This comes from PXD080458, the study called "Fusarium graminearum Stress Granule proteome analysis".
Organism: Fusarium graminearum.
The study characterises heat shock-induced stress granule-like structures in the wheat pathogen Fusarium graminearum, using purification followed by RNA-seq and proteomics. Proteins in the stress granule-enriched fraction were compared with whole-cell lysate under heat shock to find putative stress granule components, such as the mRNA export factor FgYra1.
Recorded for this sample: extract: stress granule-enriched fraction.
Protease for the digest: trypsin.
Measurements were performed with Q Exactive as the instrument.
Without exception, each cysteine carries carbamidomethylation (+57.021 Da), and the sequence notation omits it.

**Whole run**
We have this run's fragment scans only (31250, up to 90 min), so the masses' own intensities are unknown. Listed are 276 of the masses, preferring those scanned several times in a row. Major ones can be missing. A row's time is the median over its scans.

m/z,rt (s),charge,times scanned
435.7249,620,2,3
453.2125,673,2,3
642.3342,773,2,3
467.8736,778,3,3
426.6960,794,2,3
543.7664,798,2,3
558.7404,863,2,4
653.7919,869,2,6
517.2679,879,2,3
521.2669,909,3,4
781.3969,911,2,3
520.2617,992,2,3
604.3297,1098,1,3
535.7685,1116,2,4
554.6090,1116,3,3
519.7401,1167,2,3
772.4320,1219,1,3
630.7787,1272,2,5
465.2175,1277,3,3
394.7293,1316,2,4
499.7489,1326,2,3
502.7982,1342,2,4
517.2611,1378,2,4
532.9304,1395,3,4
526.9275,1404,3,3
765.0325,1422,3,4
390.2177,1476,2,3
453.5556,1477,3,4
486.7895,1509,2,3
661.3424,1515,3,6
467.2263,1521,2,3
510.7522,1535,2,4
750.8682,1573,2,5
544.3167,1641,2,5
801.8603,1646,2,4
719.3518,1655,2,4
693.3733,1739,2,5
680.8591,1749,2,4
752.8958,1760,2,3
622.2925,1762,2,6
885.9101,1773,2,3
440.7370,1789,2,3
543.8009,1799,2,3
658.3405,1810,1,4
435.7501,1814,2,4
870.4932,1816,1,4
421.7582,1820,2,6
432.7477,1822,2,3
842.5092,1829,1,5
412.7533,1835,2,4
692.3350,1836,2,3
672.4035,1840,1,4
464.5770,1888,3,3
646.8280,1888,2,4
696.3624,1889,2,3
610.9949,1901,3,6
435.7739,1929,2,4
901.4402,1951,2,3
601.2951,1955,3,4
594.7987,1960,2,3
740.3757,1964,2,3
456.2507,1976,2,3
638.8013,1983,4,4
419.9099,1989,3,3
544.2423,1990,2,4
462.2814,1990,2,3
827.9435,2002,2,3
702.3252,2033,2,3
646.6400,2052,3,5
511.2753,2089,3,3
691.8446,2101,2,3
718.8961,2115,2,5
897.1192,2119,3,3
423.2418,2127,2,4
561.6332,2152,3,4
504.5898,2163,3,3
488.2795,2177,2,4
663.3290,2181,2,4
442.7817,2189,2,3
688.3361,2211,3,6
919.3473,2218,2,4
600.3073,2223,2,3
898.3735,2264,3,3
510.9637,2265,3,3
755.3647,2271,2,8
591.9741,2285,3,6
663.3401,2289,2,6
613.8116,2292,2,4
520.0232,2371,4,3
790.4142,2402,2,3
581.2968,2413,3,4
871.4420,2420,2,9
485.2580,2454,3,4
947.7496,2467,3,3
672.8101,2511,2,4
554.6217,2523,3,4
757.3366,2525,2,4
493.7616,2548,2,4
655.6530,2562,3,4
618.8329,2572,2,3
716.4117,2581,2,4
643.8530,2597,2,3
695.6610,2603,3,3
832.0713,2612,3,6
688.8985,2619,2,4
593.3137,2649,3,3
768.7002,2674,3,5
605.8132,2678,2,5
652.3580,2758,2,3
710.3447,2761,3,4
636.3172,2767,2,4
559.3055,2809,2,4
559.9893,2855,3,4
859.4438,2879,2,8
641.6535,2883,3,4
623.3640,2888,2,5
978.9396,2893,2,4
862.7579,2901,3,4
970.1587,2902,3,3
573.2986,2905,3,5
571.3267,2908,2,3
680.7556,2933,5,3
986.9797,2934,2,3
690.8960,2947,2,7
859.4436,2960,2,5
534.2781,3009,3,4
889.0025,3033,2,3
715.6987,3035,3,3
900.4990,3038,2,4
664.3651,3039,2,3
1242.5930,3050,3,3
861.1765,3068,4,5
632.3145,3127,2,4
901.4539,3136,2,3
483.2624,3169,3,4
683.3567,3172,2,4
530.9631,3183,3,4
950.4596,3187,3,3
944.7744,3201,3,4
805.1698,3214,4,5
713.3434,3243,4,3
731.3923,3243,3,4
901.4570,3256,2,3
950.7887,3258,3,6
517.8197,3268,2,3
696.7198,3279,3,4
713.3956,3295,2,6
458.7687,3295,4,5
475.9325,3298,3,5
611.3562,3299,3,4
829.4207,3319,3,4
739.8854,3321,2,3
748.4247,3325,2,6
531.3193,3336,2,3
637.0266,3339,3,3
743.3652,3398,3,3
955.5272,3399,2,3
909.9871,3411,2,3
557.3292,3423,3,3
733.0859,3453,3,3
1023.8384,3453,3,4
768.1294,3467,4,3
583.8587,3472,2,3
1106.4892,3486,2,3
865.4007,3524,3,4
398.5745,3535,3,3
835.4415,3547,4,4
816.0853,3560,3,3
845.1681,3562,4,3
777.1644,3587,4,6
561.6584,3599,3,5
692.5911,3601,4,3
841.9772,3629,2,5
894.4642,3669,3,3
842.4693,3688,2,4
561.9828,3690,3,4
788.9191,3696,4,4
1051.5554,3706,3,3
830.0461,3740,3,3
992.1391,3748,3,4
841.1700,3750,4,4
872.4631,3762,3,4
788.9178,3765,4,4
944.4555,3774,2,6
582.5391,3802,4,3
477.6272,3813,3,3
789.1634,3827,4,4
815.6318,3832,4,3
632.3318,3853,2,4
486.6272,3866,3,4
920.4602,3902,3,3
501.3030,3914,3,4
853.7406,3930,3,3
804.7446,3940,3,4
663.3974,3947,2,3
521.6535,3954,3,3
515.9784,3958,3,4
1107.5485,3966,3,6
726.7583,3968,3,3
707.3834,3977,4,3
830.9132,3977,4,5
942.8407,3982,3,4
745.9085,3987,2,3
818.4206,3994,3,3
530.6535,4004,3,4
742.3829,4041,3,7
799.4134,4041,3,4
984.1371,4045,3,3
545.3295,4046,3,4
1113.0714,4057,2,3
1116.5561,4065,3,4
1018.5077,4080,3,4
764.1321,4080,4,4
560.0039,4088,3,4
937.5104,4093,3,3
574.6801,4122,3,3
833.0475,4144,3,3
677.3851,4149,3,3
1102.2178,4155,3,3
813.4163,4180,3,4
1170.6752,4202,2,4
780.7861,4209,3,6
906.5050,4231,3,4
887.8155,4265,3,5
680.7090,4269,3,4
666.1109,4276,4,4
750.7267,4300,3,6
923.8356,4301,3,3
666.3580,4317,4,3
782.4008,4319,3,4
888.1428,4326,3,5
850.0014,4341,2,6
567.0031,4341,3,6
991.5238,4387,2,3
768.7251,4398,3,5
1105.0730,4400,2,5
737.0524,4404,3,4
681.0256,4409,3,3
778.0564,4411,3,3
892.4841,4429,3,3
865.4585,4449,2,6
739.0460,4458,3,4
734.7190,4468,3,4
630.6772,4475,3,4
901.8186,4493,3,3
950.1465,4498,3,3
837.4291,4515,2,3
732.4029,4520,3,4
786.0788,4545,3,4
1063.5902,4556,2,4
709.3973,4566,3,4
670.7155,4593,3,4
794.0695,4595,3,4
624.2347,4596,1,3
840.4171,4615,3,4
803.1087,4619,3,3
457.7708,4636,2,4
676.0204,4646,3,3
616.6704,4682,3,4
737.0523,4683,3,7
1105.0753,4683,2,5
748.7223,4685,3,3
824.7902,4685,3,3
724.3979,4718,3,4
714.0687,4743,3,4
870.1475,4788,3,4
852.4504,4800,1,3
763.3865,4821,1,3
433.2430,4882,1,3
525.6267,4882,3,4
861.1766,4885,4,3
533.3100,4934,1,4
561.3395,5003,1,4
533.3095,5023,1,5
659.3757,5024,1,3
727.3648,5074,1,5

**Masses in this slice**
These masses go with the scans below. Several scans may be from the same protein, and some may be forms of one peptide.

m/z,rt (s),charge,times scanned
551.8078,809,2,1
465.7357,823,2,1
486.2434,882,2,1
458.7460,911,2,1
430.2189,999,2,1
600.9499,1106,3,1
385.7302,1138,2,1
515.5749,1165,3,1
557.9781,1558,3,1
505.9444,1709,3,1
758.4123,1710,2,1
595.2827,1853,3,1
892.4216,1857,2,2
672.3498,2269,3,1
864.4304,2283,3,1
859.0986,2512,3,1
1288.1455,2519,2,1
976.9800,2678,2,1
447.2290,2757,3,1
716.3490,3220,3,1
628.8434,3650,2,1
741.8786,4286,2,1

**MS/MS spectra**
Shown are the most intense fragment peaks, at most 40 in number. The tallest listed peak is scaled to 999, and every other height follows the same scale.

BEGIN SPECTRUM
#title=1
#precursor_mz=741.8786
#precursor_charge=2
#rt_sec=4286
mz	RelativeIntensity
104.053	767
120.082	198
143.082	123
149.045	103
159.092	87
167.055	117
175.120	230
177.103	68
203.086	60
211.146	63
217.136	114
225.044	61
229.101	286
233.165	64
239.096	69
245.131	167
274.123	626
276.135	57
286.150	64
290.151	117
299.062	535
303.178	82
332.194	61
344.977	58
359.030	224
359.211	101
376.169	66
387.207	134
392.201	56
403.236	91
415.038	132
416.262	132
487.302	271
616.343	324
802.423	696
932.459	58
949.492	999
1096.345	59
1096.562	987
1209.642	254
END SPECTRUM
Annotation:
* 175.120 = y1 +R
* 303.178 = y2 +Q
* 416.262 = y3 +L
* 487.302 = y4 +A
* 616.343 = y5 +E
* 802.423 = y6 +W
* 949.492 = y7 +F
* 1096.562 = y8 +F
* 1209.642 = y9 +L
* 143.082 = b2 +AA
* 274.123 = b3 +M
* 387.207 = b4 +L
* 286.150 = y2-NH3
* 932.459 = y7-NH3
* 359.211 = a4
* 203.086 = int AM
* 217.136 = int ML-CO
* 245.131 = int ML
* 392.201 = int MLF
* 104.053 = imm. M
* 120.082 = imm. F
* 159.092 = imm. W
Assignment: AAMLFFWEALQR
Reliability: secure, 99%
From: pyridoxal 5'-phosphate synthase (FUG_LOCUS187842, A0A4U9F508, Gibberella zeae)

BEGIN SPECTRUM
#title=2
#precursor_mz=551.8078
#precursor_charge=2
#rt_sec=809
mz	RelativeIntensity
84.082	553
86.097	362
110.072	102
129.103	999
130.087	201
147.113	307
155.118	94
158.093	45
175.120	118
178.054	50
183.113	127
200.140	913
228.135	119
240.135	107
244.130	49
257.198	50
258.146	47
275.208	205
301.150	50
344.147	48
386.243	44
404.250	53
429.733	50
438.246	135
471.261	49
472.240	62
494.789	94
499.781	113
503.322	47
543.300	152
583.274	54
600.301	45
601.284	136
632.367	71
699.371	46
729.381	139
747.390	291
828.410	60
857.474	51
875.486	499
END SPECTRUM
Annotation:
* 147.113 = y1 +K
* 275.208 = y2 +K
* 404.250 = y3 +E
* 503.322 = y4 +V
* 632.367 = y5 +E
* 747.390 = y6 +D
* 875.486 = y7 +K
* 438.246 = y7(2+)
* 494.789 = y8(2+) +I
* 228.135 = b2 +NI
* 471.261 = b4 +KD
* 600.301 = b5 +E
* 699.371 = b6 +V
* 828.410 = b7 +E
* 129.103 = y1-H2O
* 130.087 = y1-NH3
* 257.198 = y2-H2O
* 386.243 = y3-H2O
* 729.381 = y6-H2O
* 857.474 = y7-H2O
* 429.733 = y7-NH3(2+)
* 583.274 = b5-NH3
* 200.140 = a2
* 543.300 = precursor-NH3(2+)
* 240.135 = int EK-H2O
* 244.130 = int KD
* 258.146 = int EK
* 344.147 = int DEV
* 472.240 = int KDEV
* 84.082 = imm. K-NH3
* 86.097 = imm. L/I
Assignment: NIKDEVEKK
Reliability: secure, 99%
From: Uncharacterized protein (FUG_LOCUS244950, A0A679NBN8, Gibberella zeae)

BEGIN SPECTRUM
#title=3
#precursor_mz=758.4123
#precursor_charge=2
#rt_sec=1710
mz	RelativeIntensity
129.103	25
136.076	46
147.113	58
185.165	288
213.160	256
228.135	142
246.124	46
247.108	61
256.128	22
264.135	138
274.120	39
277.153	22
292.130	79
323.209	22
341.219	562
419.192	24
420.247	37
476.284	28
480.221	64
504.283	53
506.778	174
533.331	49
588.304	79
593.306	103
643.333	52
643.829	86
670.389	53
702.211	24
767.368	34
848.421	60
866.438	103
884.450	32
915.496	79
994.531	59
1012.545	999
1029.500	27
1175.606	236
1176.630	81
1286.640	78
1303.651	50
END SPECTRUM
Annotation:
* 147.113 = y1 +K
* 420.247 = y4 +SSV
* 533.331 = y5 +L
* 670.389 = y6 +H
* 915.496 = y9 +GST
* 1012.545 = y10 +P
* 506.778 = y10(2+)
* 1175.606 = y11 +Y
* 588.304 = y11(2+)
* 213.160 = b2 +IV
* 341.219 = b3 +Q
* 504.283 = b4 +Y
* 129.103 = y1-H2O
* 994.531 = y10-H2O
* 1286.640 = y12-NH3
* 643.333 = y12-H2O(2+)
* 643.829 = y12-NH3(2+)
* 323.209 = b3-H2O
* 185.165 = a2
* 476.284 = a4
* 228.135 = int VQ
* 264.135 = int QY-CO
* 292.130 = int QY
* 480.221 = int PGSTH
* 593.306 = int PGSTHL
* 136.076 = imm. Y
Assignment: IVQYPGSTHLSSVK
Reliability: secure, 99%
From: Uncharacterized protein (FUG_LOCUS244950, A0A679NBN8, Gibberella zeae)

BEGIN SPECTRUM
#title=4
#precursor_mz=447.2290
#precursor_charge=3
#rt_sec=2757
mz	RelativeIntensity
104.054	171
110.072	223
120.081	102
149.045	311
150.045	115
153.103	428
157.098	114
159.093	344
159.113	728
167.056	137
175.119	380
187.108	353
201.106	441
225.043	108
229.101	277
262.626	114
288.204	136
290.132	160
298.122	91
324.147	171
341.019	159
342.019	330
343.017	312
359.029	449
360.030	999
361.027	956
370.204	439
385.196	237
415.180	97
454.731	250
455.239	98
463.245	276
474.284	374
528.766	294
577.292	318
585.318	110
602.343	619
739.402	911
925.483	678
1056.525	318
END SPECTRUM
Annotation:
* 175.119 = y1 +R
* 288.204 = y2 +L
* 474.284 = y3 +W
* 602.343 = y4 +Q
* 739.402 = y5 +H
* 370.204 = y5(2+)
* 925.483 = y6 +W
* 463.245 = y6(2+)
* 1056.525 = y7 +M
* 528.766 = y7(2+)
* 577.292 = y8(2+) +P
* 385.196 = y8(3+)
* 187.108 = b2 +VS
* 585.318 = y4-NH3
* 454.731 = y6-NH3(2+)
* 159.113 = a2
* 201.106 = int PM-CO
* 229.101 = int PM
* 324.147 = int WH
* 415.180 = int PMW
* 104.054 = imm. M
* 110.072 = imm. H
* 159.093 = imm. W
Assignment: VSPMWHQWLR
Reliability: secure, 99%
From: Uncharacterized protein (FUG_LOCUS244950, A0A679NBN8, Gibberella zeae)

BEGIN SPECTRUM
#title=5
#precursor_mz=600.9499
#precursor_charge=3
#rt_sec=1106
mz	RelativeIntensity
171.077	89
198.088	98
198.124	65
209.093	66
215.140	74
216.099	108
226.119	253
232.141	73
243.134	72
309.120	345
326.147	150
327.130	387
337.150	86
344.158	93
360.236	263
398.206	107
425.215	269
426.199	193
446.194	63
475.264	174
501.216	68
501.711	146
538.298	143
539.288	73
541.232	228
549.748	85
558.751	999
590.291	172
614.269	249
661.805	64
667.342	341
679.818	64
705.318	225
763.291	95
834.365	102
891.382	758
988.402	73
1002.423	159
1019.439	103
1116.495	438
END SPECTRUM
Annotation:
* 360.236 = y3 +GRK
* 475.264 = y4 +D
* 590.291 = y5 +D
* 705.318 = y6 +D
* 834.365 = y7 +E
* 891.382 = y8 +G
* 446.194 = y8(2+)
* 1019.439 = y9 +Q
* 1116.495 = y10 +P
* 558.751 = y10(2+)
* 679.818 = y12(2+) +LE
* 216.099 = b2 +QS
* 344.158 = b3 +Q
* 1002.423 = y9-NH3
* 501.216 = y9-H2O(2+)
* 501.711 = y9-NH3(2+)
* 549.748 = y10-H2O(2+)
* 614.269 = y11-H2O(2+)
* 198.088 = b2-H2O
* 326.147 = b3-H2O
* 327.130 = b3-NH3
* 425.215 = b4-H2O
* 426.199 = b4-NH3
* 538.298 = b5-H2O
* 539.288 = b5-NH3
* 667.342 = b6-H2O
* 198.124 = int PQ-CO
* 215.140 = int LE-CO
* 226.119 = int PQ
* 243.134 = int LE
Assignment: QSQVLEPQGEDDDGRK
Reliability: secure, 99%
From: pyridoxal 5'-phosphate synthase (FUG_LOCUS187842, A0A4U9F508, Gibberella zeae)

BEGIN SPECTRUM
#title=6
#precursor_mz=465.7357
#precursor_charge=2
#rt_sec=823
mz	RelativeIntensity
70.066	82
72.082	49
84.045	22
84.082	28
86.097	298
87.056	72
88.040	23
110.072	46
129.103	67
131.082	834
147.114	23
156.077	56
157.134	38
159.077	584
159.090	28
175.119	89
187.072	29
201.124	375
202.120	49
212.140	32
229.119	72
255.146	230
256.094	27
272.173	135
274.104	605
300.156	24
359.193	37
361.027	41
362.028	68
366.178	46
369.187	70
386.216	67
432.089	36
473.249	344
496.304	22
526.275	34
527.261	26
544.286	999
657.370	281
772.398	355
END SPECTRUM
Annotation:
* 175.119 = y1 +R
* 272.173 = y2 +P
* 386.216 = y3 +N
* 473.249 = y4 +S
* 544.286 = y5 +A
* 657.370 = y6 +I
* 772.398 = y7 +D
* 159.077 = b2 +SA
* 274.104 = b3 +D
* 255.146 = y2-NH3
* 369.187 = y3-NH3
* 526.275 = y5-H2O
* 527.261 = y5-NH3
* 256.094 = b3-H2O
* 131.082 = a2
* 187.072 = int AD
* 201.124 = int DI-CO
* 229.119 = int DI
* 300.156 = int ADI
* 70.066 = imm. P
* 86.097 = imm. L/I
* 87.056 = imm. N
* 88.040 = imm. D
Assignment: SADIASNPR
Reliability: secure, 99%
From: pyridoxal 5'-phosphate synthase (FUG_LOCUS187842, A0A4U9F508, Gibberella zeae)

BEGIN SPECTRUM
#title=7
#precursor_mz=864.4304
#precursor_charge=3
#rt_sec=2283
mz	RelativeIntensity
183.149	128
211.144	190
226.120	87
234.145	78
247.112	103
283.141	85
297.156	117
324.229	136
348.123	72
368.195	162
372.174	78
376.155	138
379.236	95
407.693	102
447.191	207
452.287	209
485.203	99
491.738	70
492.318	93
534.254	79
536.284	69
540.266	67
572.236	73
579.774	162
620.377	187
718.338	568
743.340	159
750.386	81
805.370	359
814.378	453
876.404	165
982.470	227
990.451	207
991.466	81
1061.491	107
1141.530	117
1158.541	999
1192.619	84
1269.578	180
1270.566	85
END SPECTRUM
Annotation:
* 234.145 = y2 +SK
* 534.254 = y5 +GQD
* 718.338 = y7 +PS
* 805.370 = y8 +S
* 876.404 = y9 +A
* 990.451 = y10 +N
* 1061.491 = y11 +A
* 1158.541 = y12 +P
* 579.774 = y12(2+)
* 247.112 = b2 +VM[Oxidation]
* 376.155 = b3 +E
* 447.191 = b4 +A
* 743.340 = b7 +PQA
* 814.378 = b8 +A
* 982.470 = b10 +PA
* 1269.578 = y13-NH3
* 183.149 = int PL-CO
* 211.144 = int PL
* 226.120 = int PQ
* 283.141 = int PAN
* 297.156 = int APQ
* 324.229 = int PLL
* 348.123 = int M[Oxidation]EA
* 368.195 = int APQA
* 379.236 = int PAPL
* 452.287 = int PLLQ
* 485.203 = int PSGQD
* 492.318 = int PAPLL
* 536.284 = int PQAAPA
* 572.236 = int PSGQDS
* 620.377 = int PAPLLQ
Assignment: VM[Oxidation]EAPQAAPAPLLQPANASPSGQDSK
Reliability: secure, 99%
From: Uncharacterized protein (FUG_LOCUS244950, A0A679NBN8, Gibberella zeae)

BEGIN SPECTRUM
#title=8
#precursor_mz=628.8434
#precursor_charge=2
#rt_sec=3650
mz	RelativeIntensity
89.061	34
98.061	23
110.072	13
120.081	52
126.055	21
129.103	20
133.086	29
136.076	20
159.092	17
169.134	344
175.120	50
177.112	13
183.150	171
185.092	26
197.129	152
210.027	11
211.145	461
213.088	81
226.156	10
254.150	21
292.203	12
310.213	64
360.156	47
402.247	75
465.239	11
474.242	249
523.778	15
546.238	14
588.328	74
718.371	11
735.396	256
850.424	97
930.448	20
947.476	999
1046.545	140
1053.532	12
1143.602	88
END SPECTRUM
Annotation:
* 175.120 = y1 +R
* 402.247 = y4 +GGL
* 588.328 = y5 +W
* 735.396 = y6 +F
* 850.424 = y7 +D
* 947.476 = y8 +P
* 474.242 = y8(2+)
* 1046.545 = y9 +V
* 523.778 = y9(2+)
* 1143.602 = y10 +P
* 211.145 = b2 +IP
* 310.213 = b3 +V
* 718.371 = y6-NH3
* 930.448 = y8-NH3
* 465.239 = y8-H2O(2+)
* 292.203 = b3-H2O
* 183.150 = a2
* 169.134 = int PV-CO
* 185.092 = int PD-CO
* 197.129 = int PV
* 213.088 = int PD
* 360.156 = int PDF
* 546.238 = int PDFW
* 120.081 = imm. F
* 159.092 = imm. W
Assignment: IPVPDFWGGLR
Reliability: secure, 99%
From: pyridoxal 5'-phosphate synthase (FUG_LOCUS187842, A0A4U9F508, Gibberella zeae)

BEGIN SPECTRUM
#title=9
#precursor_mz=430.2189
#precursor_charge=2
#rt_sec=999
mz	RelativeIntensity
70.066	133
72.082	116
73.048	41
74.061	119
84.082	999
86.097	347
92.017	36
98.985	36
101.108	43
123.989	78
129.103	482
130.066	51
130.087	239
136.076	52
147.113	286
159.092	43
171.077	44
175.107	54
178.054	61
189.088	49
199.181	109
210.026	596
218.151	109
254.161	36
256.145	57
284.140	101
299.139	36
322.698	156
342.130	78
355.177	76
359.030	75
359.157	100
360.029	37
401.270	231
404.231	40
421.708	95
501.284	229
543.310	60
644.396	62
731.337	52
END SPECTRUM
Annotation:
* 147.113 = y1 +K
* 218.151 = y2 +A
* 404.231 = y3 +W
* 501.284 = y4 +P
* 731.337 = y6 +DD
* 359.157 = b3 +KDD
* 129.103 = y1-H2O
* 130.087 = y1-NH3
* 342.130 = b3-NH3
* 101.108 = a1
* 421.708 = precursor-NH3(2+)
* 355.177 = int PWA
* 70.066 = imm. P
* 84.082 = imm. K-NH3
* 159.092 = imm. W
Assignment: KDDPWAK
Reliability: secure, 99%
From: Uncharacterized protein (FUG_LOCUS244950, A0A679NBN8, Gibberella zeae)

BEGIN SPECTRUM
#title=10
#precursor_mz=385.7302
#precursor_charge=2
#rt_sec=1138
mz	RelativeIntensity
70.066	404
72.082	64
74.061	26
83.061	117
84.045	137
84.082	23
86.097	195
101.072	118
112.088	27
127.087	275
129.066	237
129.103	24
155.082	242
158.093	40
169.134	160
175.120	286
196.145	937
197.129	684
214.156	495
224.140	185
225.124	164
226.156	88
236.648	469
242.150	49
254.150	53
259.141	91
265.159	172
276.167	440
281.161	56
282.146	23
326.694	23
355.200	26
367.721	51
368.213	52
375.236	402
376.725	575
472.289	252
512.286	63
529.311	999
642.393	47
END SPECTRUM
Annotation:
* 175.120 = y1 +R
* 276.167 = y2 +T
* 375.236 = y3 +V
* 472.289 = y4 +P
* 236.648 = y4(2+)
* 529.311 = y5 +G
* 265.159 = y5(2+)
* 642.393 = y6 +I
* 242.150 = b2 +QI
* 158.093 = y1-NH3
* 259.141 = y2-NH3
* 512.286 = y5-NH3
* 224.140 = b2-H2O
* 225.124 = b2-NH3
* 281.161 = b3-H2O
* 282.146 = b3-NH3
* 101.072 = a1
* 214.156 = a2
* 376.725 = precursor-H2O(2+)
* 127.087 = int GP-CO
* 155.082 = int GP
* 169.134 = int PV-CO
* 197.129 = int PV
* 254.150 = int GPV
* 355.200 = int GPVT
* 70.066 = imm. P
* 72.082 = imm. V
* 74.061 = imm. T
* 84.045 = imm. Q-NH3
* 86.097 = imm. L/I
* 112.088 = imm. R-NH3
Assignment: QIGPVTR
Reliability: secure, 99%
From: Uncharacterized protein (FUG_LOCUS244950, A0A679NBN8, Gibberella zeae)

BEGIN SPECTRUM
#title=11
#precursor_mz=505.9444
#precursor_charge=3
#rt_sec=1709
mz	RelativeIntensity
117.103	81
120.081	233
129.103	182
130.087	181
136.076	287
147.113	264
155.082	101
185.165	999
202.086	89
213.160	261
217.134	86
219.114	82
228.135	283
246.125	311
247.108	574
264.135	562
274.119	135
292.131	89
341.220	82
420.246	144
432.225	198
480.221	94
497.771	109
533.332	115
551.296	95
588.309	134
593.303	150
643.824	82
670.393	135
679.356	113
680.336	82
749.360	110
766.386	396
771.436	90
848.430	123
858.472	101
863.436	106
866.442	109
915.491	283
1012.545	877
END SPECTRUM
The same neutral mass as scan 3, in a different charge state and at about the same time. The peaks in common include that scan's b3, y1, y4, y5, y6, y9, y10 and y11(2+).
Annotation:
* 147.113 = y1 +K
* 420.246 = y4 +SSV
* 533.332 = y5 +L
* 670.393 = y6 +H
* 771.436 = y7 +T
* 858.472 = y8 +S
* 915.491 = y9 +G
* 1012.545 = y10 +P
* 588.309 = y11(2+) +Y
* 213.160 = b2 +IV
* 341.220 = b3 +Q
* 129.103 = y1-H2O
* 130.087 = y1-NH3
* 497.771 = y10-H2O(2+)
* 643.824 = y12-NH3(2+)
* 185.165 = a2
* 155.082 = int PG
* 228.135 = int VQ
* 264.135 = int QY-CO
* 292.131 = int QY
* 480.221 = int PGSTH
* 593.303 = int PGSTHL
* 136.076 = imm. Y
Assignment: IVQYPGSTHLSSVK
Reliability: secure, 99%
From: Uncharacterized protein (FUG_LOCUS244950, A0A679NBN8, Gibberella zeae)
Looks chimeric with: FPSQTQFR (2+, m/z 505.76): y4 551.296, y5 679.356, y6 766.386, y7 863.436

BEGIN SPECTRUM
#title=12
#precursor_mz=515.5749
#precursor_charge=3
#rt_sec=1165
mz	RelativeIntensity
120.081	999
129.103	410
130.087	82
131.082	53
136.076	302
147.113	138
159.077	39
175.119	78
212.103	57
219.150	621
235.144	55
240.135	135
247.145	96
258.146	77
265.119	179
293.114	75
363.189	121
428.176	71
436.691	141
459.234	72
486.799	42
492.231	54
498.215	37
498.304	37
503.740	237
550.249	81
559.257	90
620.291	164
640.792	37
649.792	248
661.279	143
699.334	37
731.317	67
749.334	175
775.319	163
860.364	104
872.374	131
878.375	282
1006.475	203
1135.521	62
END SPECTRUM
Annotation:
* 147.113 = y1 +K
* 363.189 = y3 +SE
* 492.231 = y4 +E
* 620.291 = y6 +GA
* 749.334 = y7 +E
* 878.375 = y8 +E
* 1006.475 = y9 +K
* 503.740 = y9(2+)
* 1135.521 = y10 +E
* 649.792 = y11(2+) +Y
* 699.334 = y12(2+) +V
* 247.145 = b2 +FV
* 129.103 = y1-H2O
* 130.087 = y1-NH3
* 258.146 = y2-H2O
* 731.317 = y7-H2O
* 860.364 = y8-H2O
* 559.257 = y10-H2O(2+)
* 640.792 = y11-H2O(2+)
* 219.150 = a2
* 265.119 = int YE-CO
* 293.114 = int YE
* 550.249 = int YEKE
* 120.081 = imm. F
* 136.076 = imm. Y
Assignment: FVYEKEEGAESEK
Reliability: secure, 99%
From: pyridoxal 5'-phosphate synthase (FUG_LOCUS187842, A0A4U9F508, Gibberella zeae)

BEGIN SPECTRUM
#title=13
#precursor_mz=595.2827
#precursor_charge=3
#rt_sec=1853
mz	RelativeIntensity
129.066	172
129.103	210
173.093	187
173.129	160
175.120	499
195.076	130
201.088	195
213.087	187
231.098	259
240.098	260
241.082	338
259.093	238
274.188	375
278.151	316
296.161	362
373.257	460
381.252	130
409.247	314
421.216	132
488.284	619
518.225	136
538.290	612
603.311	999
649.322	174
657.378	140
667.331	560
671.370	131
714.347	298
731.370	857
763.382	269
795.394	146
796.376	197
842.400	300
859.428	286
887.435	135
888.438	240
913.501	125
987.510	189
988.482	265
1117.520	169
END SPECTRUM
Annotation:
* 175.120 = y1 +R
* 274.188 = y2 +V
* 373.257 = y3 +V
* 488.284 = y4 +D
* 603.311 = y5 +D
* 731.370 = y6 +Q
* 859.428 = y7 +Q
* 1117.520 = y9 +EE
* 763.382 = y13(2+)
* 259.093 = b2 +EE
* 667.331 = b6
* 796.376 = b7 +E
* 714.347 = y6-NH3
* 842.400 = y7-NH3
* 421.216 = y7-H2O(2+)
* 241.082 = b2-H2O
* 649.322 = b6-H2O
* 231.098 = a2
* 278.151 = int PPT-H2O
* 296.161 = int PPT
* 409.247 = int PPTI
* 538.290 = int PPTIE
Assignment: EEPPTIEEQQDDVVR
Reliability: secure, 99%
From: Uncharacterized protein (FUG_LOCUS244950, A0A679NBN8, Gibberella zeae)

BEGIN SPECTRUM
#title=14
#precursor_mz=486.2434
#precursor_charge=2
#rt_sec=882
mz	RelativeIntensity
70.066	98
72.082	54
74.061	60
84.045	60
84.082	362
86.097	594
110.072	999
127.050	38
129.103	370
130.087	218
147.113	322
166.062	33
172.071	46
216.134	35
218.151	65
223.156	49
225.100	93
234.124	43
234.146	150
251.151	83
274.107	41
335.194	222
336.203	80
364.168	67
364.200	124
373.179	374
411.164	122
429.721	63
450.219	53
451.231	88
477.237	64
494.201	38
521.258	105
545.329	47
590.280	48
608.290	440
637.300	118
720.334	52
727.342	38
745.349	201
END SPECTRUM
Annotation:
* 147.113 = y1 +K
* 234.146 = y2 +S
* 335.194 = y3 +T
* 450.219 = y4 +D
* 521.258 = y5 +A
* 608.290 = y6 +S
* 745.349 = y7 +H
* 373.179 = y7(2+)
* 429.721 = y8(2+) +L
* 364.200 = b3 +[Acetyl]-ALH
* 451.231 = b4 +S
* 637.300 = b6 +AD
* 129.103 = y1-H2O
* 130.087 = y1-NH3
* 216.134 = y2-H2O
* 590.280 = y6-H2O
* 727.342 = y7-H2O
* 720.334 = b7-H2O
* 336.203 = a3
* 477.237 = precursor-H2O(2+)
* 223.156 = int LH-CO
* 225.100 = int HS
* 251.151 = int LH
* 274.107 = int SAD
* 411.164 = int HSAD
* 74.061 = imm. T
* 84.082 = imm. K-NH3
* 86.097 = imm. L/I
* 110.072 = imm. H
Assignment: [Acetyl]-ALHSADTSK
Reliability: secure, 99%
From: pyridoxal 5'-phosphate synthase (FUG_LOCUS187842, A0A4U9F508, Gibberella zeae)

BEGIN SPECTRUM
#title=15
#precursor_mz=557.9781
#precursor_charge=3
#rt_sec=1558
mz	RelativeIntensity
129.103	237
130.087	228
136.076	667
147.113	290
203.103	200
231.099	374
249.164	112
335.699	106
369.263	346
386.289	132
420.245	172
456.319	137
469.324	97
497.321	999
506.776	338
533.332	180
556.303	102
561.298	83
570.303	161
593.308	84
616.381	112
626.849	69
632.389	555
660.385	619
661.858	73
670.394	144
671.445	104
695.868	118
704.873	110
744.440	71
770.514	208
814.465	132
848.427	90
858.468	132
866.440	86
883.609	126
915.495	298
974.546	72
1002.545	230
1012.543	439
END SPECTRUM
Relative to scan 11, the neutral mass is about 156.10 Da heavier. Shared peaks include that scan's y1, y4, y5, y6, y8, y9 and y10. Moved by the same mass: that scan's b2 to 369.263 (b3 here), b3 to 497.321 (b4 here).
Annotation:
* 147.113 = y1 +K
* 420.245 = y4 +SSV
* 533.332 = y5 +L
* 670.394 = y6 +H
* 335.699 = y6(2+)
* 858.468 = y8 +ST
* 915.495 = y9 +G
* 1012.543 = y10 +P
* 506.776 = y10(2+)
* 369.263 = b3 +RIV
* 497.321 = b4 +Q
* 249.164 = b4(2+)
* 660.385 = b5 +Y
* 814.465 = b7 +PG
* 1002.545 = b9 +ST
* 570.303 = b10(2+) +H
* 626.849 = b11(2+) +L
* 129.103 = y1-H2O
* 130.087 = y1-NH3
* 561.298 = b10-H2O(2+)
* 704.873 = b13-H2O(2+)
* 469.324 = a4
* 632.389 = a5
* 974.546 = a9
* 593.308 = int PGSTHL
* 136.076 = imm. Y
Assignment: RIVQYPGSTHLSSVK
Reliability: secure, 99%
From: Uncharacterized protein (FUG_LOCUS244950, A0A679NBN8, Gibberella zeae)

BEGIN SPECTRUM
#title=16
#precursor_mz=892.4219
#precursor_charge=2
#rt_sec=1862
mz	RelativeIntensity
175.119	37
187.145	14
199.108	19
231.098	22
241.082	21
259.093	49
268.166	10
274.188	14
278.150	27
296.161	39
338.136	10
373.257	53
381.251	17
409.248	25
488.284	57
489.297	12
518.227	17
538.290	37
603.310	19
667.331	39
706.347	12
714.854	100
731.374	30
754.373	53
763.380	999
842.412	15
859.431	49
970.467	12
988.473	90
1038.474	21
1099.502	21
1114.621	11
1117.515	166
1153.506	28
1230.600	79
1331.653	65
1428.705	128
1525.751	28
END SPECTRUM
Same neutral mass as scan 13, in a different charge state and at about the same time. Shared peaks include scan 13's y2, y3, y4, y5, y6, y7, y9 and y13(2+).
Annotation:
* 175.119 = y1 +R
* 274.188 = y2 +V
* 373.257 = y3 +V
* 488.284 = y4 +D
* 603.310 = y5 +D
* 731.374 = y6 +Q
* 859.431 = y7 +Q
* 988.473 = y8 +E
* 1117.515 = y9 +E
* 1230.600 = y10 +I
* 1331.653 = y11 +T
* 1428.705 = y12 +P
* 714.854 = y12(2+)
* 1525.751 = y13 +P
* 763.380 = y13(2+)
* 259.093 = b2 +EE
* 667.331 = b6
* 970.467 = y8-H2O
* 1099.502 = y9-H2O
* 706.347 = y12-NH3(2+)
* 754.373 = y13-H2O(2+)
* 241.082 = b2-H2O
* 338.136 = b3-H2O
* 231.098 = a2
* 199.108 = int PT
* 278.150 = int PPT-H2O
* 296.161 = int PPT
* 409.248 = int PPTI
* 538.290 = int PPTIE
Assignment: EEPPTIEEQQDDVVR
Reliability: secure, 99%
From: Uncharacterized protein (FUG_LOCUS244950, A0A679NBN8, Gibberella zeae)

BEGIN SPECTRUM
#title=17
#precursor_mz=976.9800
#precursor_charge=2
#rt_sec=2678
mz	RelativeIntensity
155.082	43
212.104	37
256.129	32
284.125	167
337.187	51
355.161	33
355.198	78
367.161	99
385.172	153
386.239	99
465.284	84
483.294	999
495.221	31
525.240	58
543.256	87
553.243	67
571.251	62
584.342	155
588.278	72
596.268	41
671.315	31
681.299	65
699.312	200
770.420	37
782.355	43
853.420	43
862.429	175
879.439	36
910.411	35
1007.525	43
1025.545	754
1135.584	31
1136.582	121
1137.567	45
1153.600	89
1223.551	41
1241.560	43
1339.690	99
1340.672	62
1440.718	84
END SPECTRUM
Annotation:
* 386.239 = y4
* 483.294 = y5 +P
* 584.342 = y6 +T
* 770.420 = y7 +W
* 1025.545 = y10 +PSA
* 1153.600 = y11 +Q
* 1339.690 = y12 +W
* 1440.718 = y13 +T
* 862.429 = y16(2+) +PGE
* 1007.525 = y10-H2O
* 1135.584 = y11-H2O
* 1136.582 = y11-NH3
* 853.420 = y16-H2O(2+)
* 212.104 = b3-H2O
* 495.221 = b6-H2O
* 596.268 = b7-H2O
* 782.355 = b8-H2O
* 910.411 = b9-H2O
* 155.082 = int PG
* 256.129 = int SAP
* 284.125 = int PGE
* 337.187 = int PPAA
* 355.161 = int APGE
* 385.172 = int PGET
* 543.256 = int PSAWT
* 571.251 = int PGETW
* 699.312 = int PGETWQ
Assignment: ASAPGETWQPSAWTPPAAK
Reliability: secure, 99%
From: Uncharacterized protein (FUG_LOCUS244950, A0A679NBN8, Gibberella zeae)

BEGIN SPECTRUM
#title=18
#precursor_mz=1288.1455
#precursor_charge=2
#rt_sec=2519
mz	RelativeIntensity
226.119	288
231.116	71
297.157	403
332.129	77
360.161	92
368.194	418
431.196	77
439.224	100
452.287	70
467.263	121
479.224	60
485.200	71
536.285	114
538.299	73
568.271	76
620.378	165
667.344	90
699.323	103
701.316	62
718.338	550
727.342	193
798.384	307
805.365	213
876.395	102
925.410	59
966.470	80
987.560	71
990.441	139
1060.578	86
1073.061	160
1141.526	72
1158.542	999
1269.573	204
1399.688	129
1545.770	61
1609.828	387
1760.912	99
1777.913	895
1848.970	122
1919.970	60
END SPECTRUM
Compared with scan 7, the neutral mass is about 15.99 Da lighter. Shared peaks include that scan's y7, y8, y9, y10 and y12. Shifted by that mass: that scan's b2 to 231.116, b3 to 360.161, b4 to 431.196, b7 to 727.342, b8 to 798.384.
Annotation:
* 718.338 = y7
* 805.365 = y8 +S
* 876.395 = y9 +A
* 990.441 = y10 +N
* 1158.542 = y12 +PA
* 1399.688 = y14 +LQ
* 1609.828 = y16 +PL
* 1777.913 = y18 +PA
* 1848.970 = y19 +A
* 1919.970 = y20 +A
* 1073.061 = y22(2+) +PQ
* 231.116 = b2 +VM
* 360.161 = b3 +E
* 431.196 = b4 +A
* 727.342 = b7 +PQA
* 798.384 = b8 +A
* 966.470 = b10 +PA
* 701.316 = y7-NH3
* 1141.526 = y12-NH3
* 1269.573 = y13-NH3
* 1760.912 = y18-NH3
* 226.119 = int PQ
* 297.157 = int APQ
* 332.129 = int MEA
* 368.194 = int APQA
* 452.287 = int PLLQ
* 485.200 = int PSGQD
* 536.285 = int PQAAPA
* 620.378 = int PAPLLQ
Assignment: VMEAPQAAPAPLLQPANASPSGQDSK
Reliability: secure, 99%
From: Uncharacterized protein (FUG_LOCUS244950, A0A679NBN8, Gibberella zeae)

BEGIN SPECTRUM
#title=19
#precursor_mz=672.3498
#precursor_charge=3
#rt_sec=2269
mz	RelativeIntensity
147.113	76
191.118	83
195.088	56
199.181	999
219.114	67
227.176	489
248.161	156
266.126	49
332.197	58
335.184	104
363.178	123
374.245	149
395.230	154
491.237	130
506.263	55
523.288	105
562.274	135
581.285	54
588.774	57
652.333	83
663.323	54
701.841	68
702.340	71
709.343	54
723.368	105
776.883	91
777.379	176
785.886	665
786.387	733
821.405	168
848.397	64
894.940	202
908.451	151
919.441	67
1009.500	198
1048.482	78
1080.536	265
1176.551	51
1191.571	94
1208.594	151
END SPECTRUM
Annotation:
* 147.113 = y1 +K
* 248.161 = y2 +T
* 395.230 = y3 +F
* 523.288 = y4 +Q
* 652.333 = y5 +E
* 723.368 = y6 +A
* 908.451 = y8 +GQ
* 1009.500 = y9 +T
* 1080.536 = y10 +A
* 1208.594 = y11 +Q
* 701.841 = y13(2+) +GH
* 785.886 = y15(2+) +PA
* 821.405 = y16(2+) +A
* 894.940 = y17(2+) +F
* 227.176 = b2 +LI
* 374.245 = b3 +F
* 506.263 = y4-NH3
* 1191.571 = y11-NH3
* 776.883 = y15-H2O(2+)
* 777.379 = y15-NH3(2+)
* 199.181 = a2
* 191.118 = int FA-CO
* 195.088 = int GH
* 219.114 = int FA
* 266.126 = int HQ
* 332.197 = int IFA
* 363.178 = int PAGH
* 491.237 = int PAGHQ
* 562.274 = int PAGHQA
* 702.340 = y13(2+) isotope
* 786.387 = y15(2+) isotope
Assignment: LIFAPAGHQATGQAEQFTK
Reliability: secure, 99%
From: pyridoxal 5'-phosphate synthase (FUG_LOCUS187842, A0A4U9F508, Gibberella zeae)

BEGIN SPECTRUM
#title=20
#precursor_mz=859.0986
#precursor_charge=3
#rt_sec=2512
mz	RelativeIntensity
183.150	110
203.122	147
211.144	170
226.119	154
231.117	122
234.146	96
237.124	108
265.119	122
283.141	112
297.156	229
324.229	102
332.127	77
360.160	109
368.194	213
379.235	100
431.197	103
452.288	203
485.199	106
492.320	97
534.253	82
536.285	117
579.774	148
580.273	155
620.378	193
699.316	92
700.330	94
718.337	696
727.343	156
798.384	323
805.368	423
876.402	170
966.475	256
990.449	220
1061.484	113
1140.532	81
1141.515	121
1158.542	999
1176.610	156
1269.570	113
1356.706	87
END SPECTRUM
Same neutral mass as scan 18, in a different charge state and at about the same time. Recurring here: that scan's b7, b8, b10, y7, y8, y9, y10 and y12.
Annotation:
* 234.146 = y2 +SK
* 534.253 = y5 +GQD
* 718.337 = y7 +PS
* 805.368 = y8 +S
* 876.402 = y9 +A
* 990.449 = y10 +N
* 1061.484 = y11 +A
* 1158.542 = y12 +P
* 579.774 = y12(2+)
* 231.117 = b2 +VM
* 360.160 = b3 +E
* 431.197 = b4 +A
* 727.343 = b7 +PQA
* 798.384 = b8 +A
* 966.475 = b10 +PA
* 1176.610 = b12 +PL
* 700.330 = y7-H2O
* 1140.532 = y12-H2O
* 1141.515 = y12-NH3
* 1269.570 = y13-NH3
* 203.122 = a2
* 183.150 = int PL-CO
* 211.144 = int PL
* 226.119 = int PQ
* 283.141 = int PAN
* 297.156 = int APQ
* 324.229 = int PLL
* 332.127 = int MEA
* 368.194 = int APQA
* 379.235 = int PAPL
* 452.288 = int PLLQ
* 485.199 = int PSGQD
* 492.320 = int PAPLL
* 536.285 = int PQAAPA
* 620.378 = int PAPLLQ
* 580.273 = y12(2+) isotope
Assignment: VMEAPQAAPAPLLQPANASPSGQDSK
Reliability: secure, 99%
From: Uncharacterized protein (FUG_LOCUS244950, A0A679NBN8, Gibberella zeae)

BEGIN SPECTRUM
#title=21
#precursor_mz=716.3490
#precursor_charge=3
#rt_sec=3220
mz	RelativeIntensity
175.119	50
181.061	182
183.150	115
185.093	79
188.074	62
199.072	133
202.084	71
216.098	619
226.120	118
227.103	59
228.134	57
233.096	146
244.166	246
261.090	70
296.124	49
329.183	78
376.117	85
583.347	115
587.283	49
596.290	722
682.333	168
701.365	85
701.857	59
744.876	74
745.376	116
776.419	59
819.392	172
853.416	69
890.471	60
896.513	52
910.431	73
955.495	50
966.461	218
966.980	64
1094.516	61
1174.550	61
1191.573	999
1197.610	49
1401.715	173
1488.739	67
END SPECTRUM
Annotation:
* 175.119 = y1 +R
* 682.333 = y5
* 819.392 = y6 +H
* 966.461 = y7 +F
* 1094.516 = y8 +Q
* 1191.573 = y9 +P
* 596.290 = y9(2+)
* 1401.715 = y11 +PI
* 701.365 = y11(2+)
* 1488.739 = y12 +S
* 744.876 = y12(2+)
* 216.098 = b2 +SQ
* 329.183 = b3 +L
* 1174.550 = y9-NH3
* 587.283 = y9-H2O(2+)
* 199.072 = b2-NH3
* 185.093 = int SP
* 202.084 = int NS
* 226.120 = int PQ
* 228.134 = int LN
* 745.376 = y12(2+) isotope
Assignment: SQLNSESPIPQFHSWFSR
Reliability: secure, 99%
From: pyridoxal 5'-phosphate synthase (FUG_LOCUS187842, A0A4U9F508, Gibberella zeae)

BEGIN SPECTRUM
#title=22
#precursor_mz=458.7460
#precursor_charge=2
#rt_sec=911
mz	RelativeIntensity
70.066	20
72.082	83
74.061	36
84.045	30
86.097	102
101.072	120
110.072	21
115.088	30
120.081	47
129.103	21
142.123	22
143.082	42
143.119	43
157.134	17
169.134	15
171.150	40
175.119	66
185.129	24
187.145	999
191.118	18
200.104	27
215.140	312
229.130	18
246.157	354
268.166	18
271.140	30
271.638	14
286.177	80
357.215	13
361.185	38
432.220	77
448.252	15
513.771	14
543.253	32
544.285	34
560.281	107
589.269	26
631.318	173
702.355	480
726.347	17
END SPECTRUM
Annotation:
* 175.119 = y1 +R
* 246.157 = y2 +A
* 361.185 = y3 +D
* 432.220 = y4 +A
* 560.281 = y5 +Q
* 631.318 = y6 +A
* 702.355 = y7 +A
* 215.140 = b2 +TL
* 286.177 = b3 +A
* 357.215 = b4 +A
* 229.130 = y2-NH3
* 543.253 = y5-NH3
* 271.638 = y5-H2O(2+)
* 268.166 = b3-H2O
* 74.061 = a1
* 187.145 = a2
* 115.088 = int AA-CO
* 143.082 = int AA
* 157.134 = int LA-CO
* 185.129 = int LA
* 200.104 = int AQ
* 271.140 = int AAQ
* 84.045 = imm. Q-NH3
* 86.097 = imm. L/I
* 101.072 = imm. Q
Assignment: TLAAQADAR
Reliability: secure, 99%
From: Uncharacterized protein (FUG_LOCUS244950, A0A679NBN8, Gibberella zeae)

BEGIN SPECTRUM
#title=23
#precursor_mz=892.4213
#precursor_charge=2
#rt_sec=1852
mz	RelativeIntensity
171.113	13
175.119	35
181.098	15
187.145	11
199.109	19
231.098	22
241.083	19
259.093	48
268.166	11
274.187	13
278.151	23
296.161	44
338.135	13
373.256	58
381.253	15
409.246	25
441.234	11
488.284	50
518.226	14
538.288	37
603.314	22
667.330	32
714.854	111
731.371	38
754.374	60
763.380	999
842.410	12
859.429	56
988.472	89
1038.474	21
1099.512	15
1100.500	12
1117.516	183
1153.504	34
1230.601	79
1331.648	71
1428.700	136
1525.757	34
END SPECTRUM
Same precursor as scan 16 and at about the same time. The peaks in common include that scan's y8, y9, y10, y11, y12, y12(2+), y13 and y13(2+).
Annotation:
* 175.119 = y1 +R
* 274.187 = y2 +V
* 373.256 = y3 +V
* 488.284 = y4 +D
* 603.314 = y5 +D
* 731.371 = y6 +Q
* 859.429 = y7 +Q
* 988.472 = y8 +E
* 1117.516 = y9 +E
* 1230.601 = y10 +I
* 1331.648 = y11 +T
* 1428.700 = y12 +P
* 714.854 = y12(2+)
* 1525.757 = y13 +P
* 763.380 = y13(2+)
* 259.093 = b2 +EE
* 667.330 = b6
* 842.410 = y7-NH3
* 1099.512 = y9-H2O
* 754.374 = y13-H2O(2+)
* 241.083 = b2-H2O
* 338.135 = b3-H2O
* 231.098 = a2
* 171.113 = int PT-CO
* 181.098 = int PT-H2O
* 199.109 = int PT
* 278.151 = int PPT-H2O
* 296.161 = int PPT
* 409.246 = int PPTI
* 441.234 = int PTIE
* 538.288 = int PPTIE
Assignment: EEPPTIEEQQDDVVR
Reliability: secure, 99%
From: Uncharacterized protein (FUG_LOCUS244950, A0A679NBN8, Gibberella zeae)

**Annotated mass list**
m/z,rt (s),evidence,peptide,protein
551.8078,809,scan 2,NIKDEVEKK,Uncharacterized protein (A0A679NBN8)
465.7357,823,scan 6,SADIASNPR,pyridoxal 5'-phosphate synthase (A0A4U9F508)
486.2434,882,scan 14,[Acetyl]-ALHSADTSK,pyridoxal 5'-phosphate synthase (A0A4U9F508)
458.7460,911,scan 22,TLAAQADAR,Uncharacterized protein (A0A679NBN8)
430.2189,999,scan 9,KDDPWAK,Uncharacterized protein (A0A679NBN8)
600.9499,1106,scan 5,QSQVLEPQGEDDDGRK,pyridoxal 5'-phosphate synthase (A0A4U9F508)
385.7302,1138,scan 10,QIGPVTR,Uncharacterized protein (A0A679NBN8)
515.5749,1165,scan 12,FVYEKEEGAESEK,pyridoxal 5'-phosphate synthase (A0A4U9F508)
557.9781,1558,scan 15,RIVQYPGSTHLSSVK,Uncharacterized protein (A0A679NBN8)
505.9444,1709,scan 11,IVQYPGSTHLSSVK,Uncharacterized protein (A0A679NBN8)
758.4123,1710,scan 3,IVQYPGSTHLSSVK,Uncharacterized protein (A0A679NBN8)
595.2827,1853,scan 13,EEPPTIEEQQDDVVR,Uncharacterized protein (A0A679NBN8)
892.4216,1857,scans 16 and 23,EEPPTIEEQQDDVVR,Uncharacterized protein (A0A679NBN8)
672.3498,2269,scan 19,LIFAPAGHQATGQAEQFTK,pyridoxal 5'-phosphate synthase (A0A4U9F508)
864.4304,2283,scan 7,VM[Oxidation]EAPQAAPAPLLQPANASPSGQDSK,Uncharacterized protein (A0A679NBN8)
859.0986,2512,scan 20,VMEAPQAAPAPLLQPANASPSGQDSK,Uncharacterized protein (A0A679NBN8)
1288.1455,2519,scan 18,VMEAPQAAPAPLLQPANASPSGQDSK,Uncharacterized protein (A0A679NBN8)
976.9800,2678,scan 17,ASAPGETWQPSAWTPPAAK,Uncharacterized protein (A0A679NBN8)
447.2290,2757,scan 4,VSPMWHQWLR,Uncharacterized protein (A0A679NBN8)
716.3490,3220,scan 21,SQLNSESPIPQFHSWFSR,pyridoxal 5'-phosphate synthase (A0A4U9F508)
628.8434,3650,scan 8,IPVPDFWGGLR,pyridoxal 5'-phosphate synthase (A0A4U9F508)
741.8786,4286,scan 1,AAMLFFWEALQR,pyridoxal 5'-phosphate synthase (A0A4U9F508)

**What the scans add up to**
- Scans 1, 5, 6, 8, 12, 14, 19 and 21: 8 peptides of pyridoxal 5'-phosphate synthase (FUG_LOCUS187842, A0A4U9F508, Gibberella zeae). These scans cover residues 19-46, 52-69, 122-142, 178-193, 212-222 and 242-254 of its 262 residues.
- Scans 2, 3, 4, 7, 9, 10, 11, 13, 15, 16, 17, 18, 20, 22 and 23: 10 peptides of Uncharacterized protein (FUG_LOCUS244950, A0A679NBN8, Gibberella zeae). These scans cover residues 5-11, 55-79, 83-97, 103-111, 118-143, 153-167 and 170-188 of its 190 residues.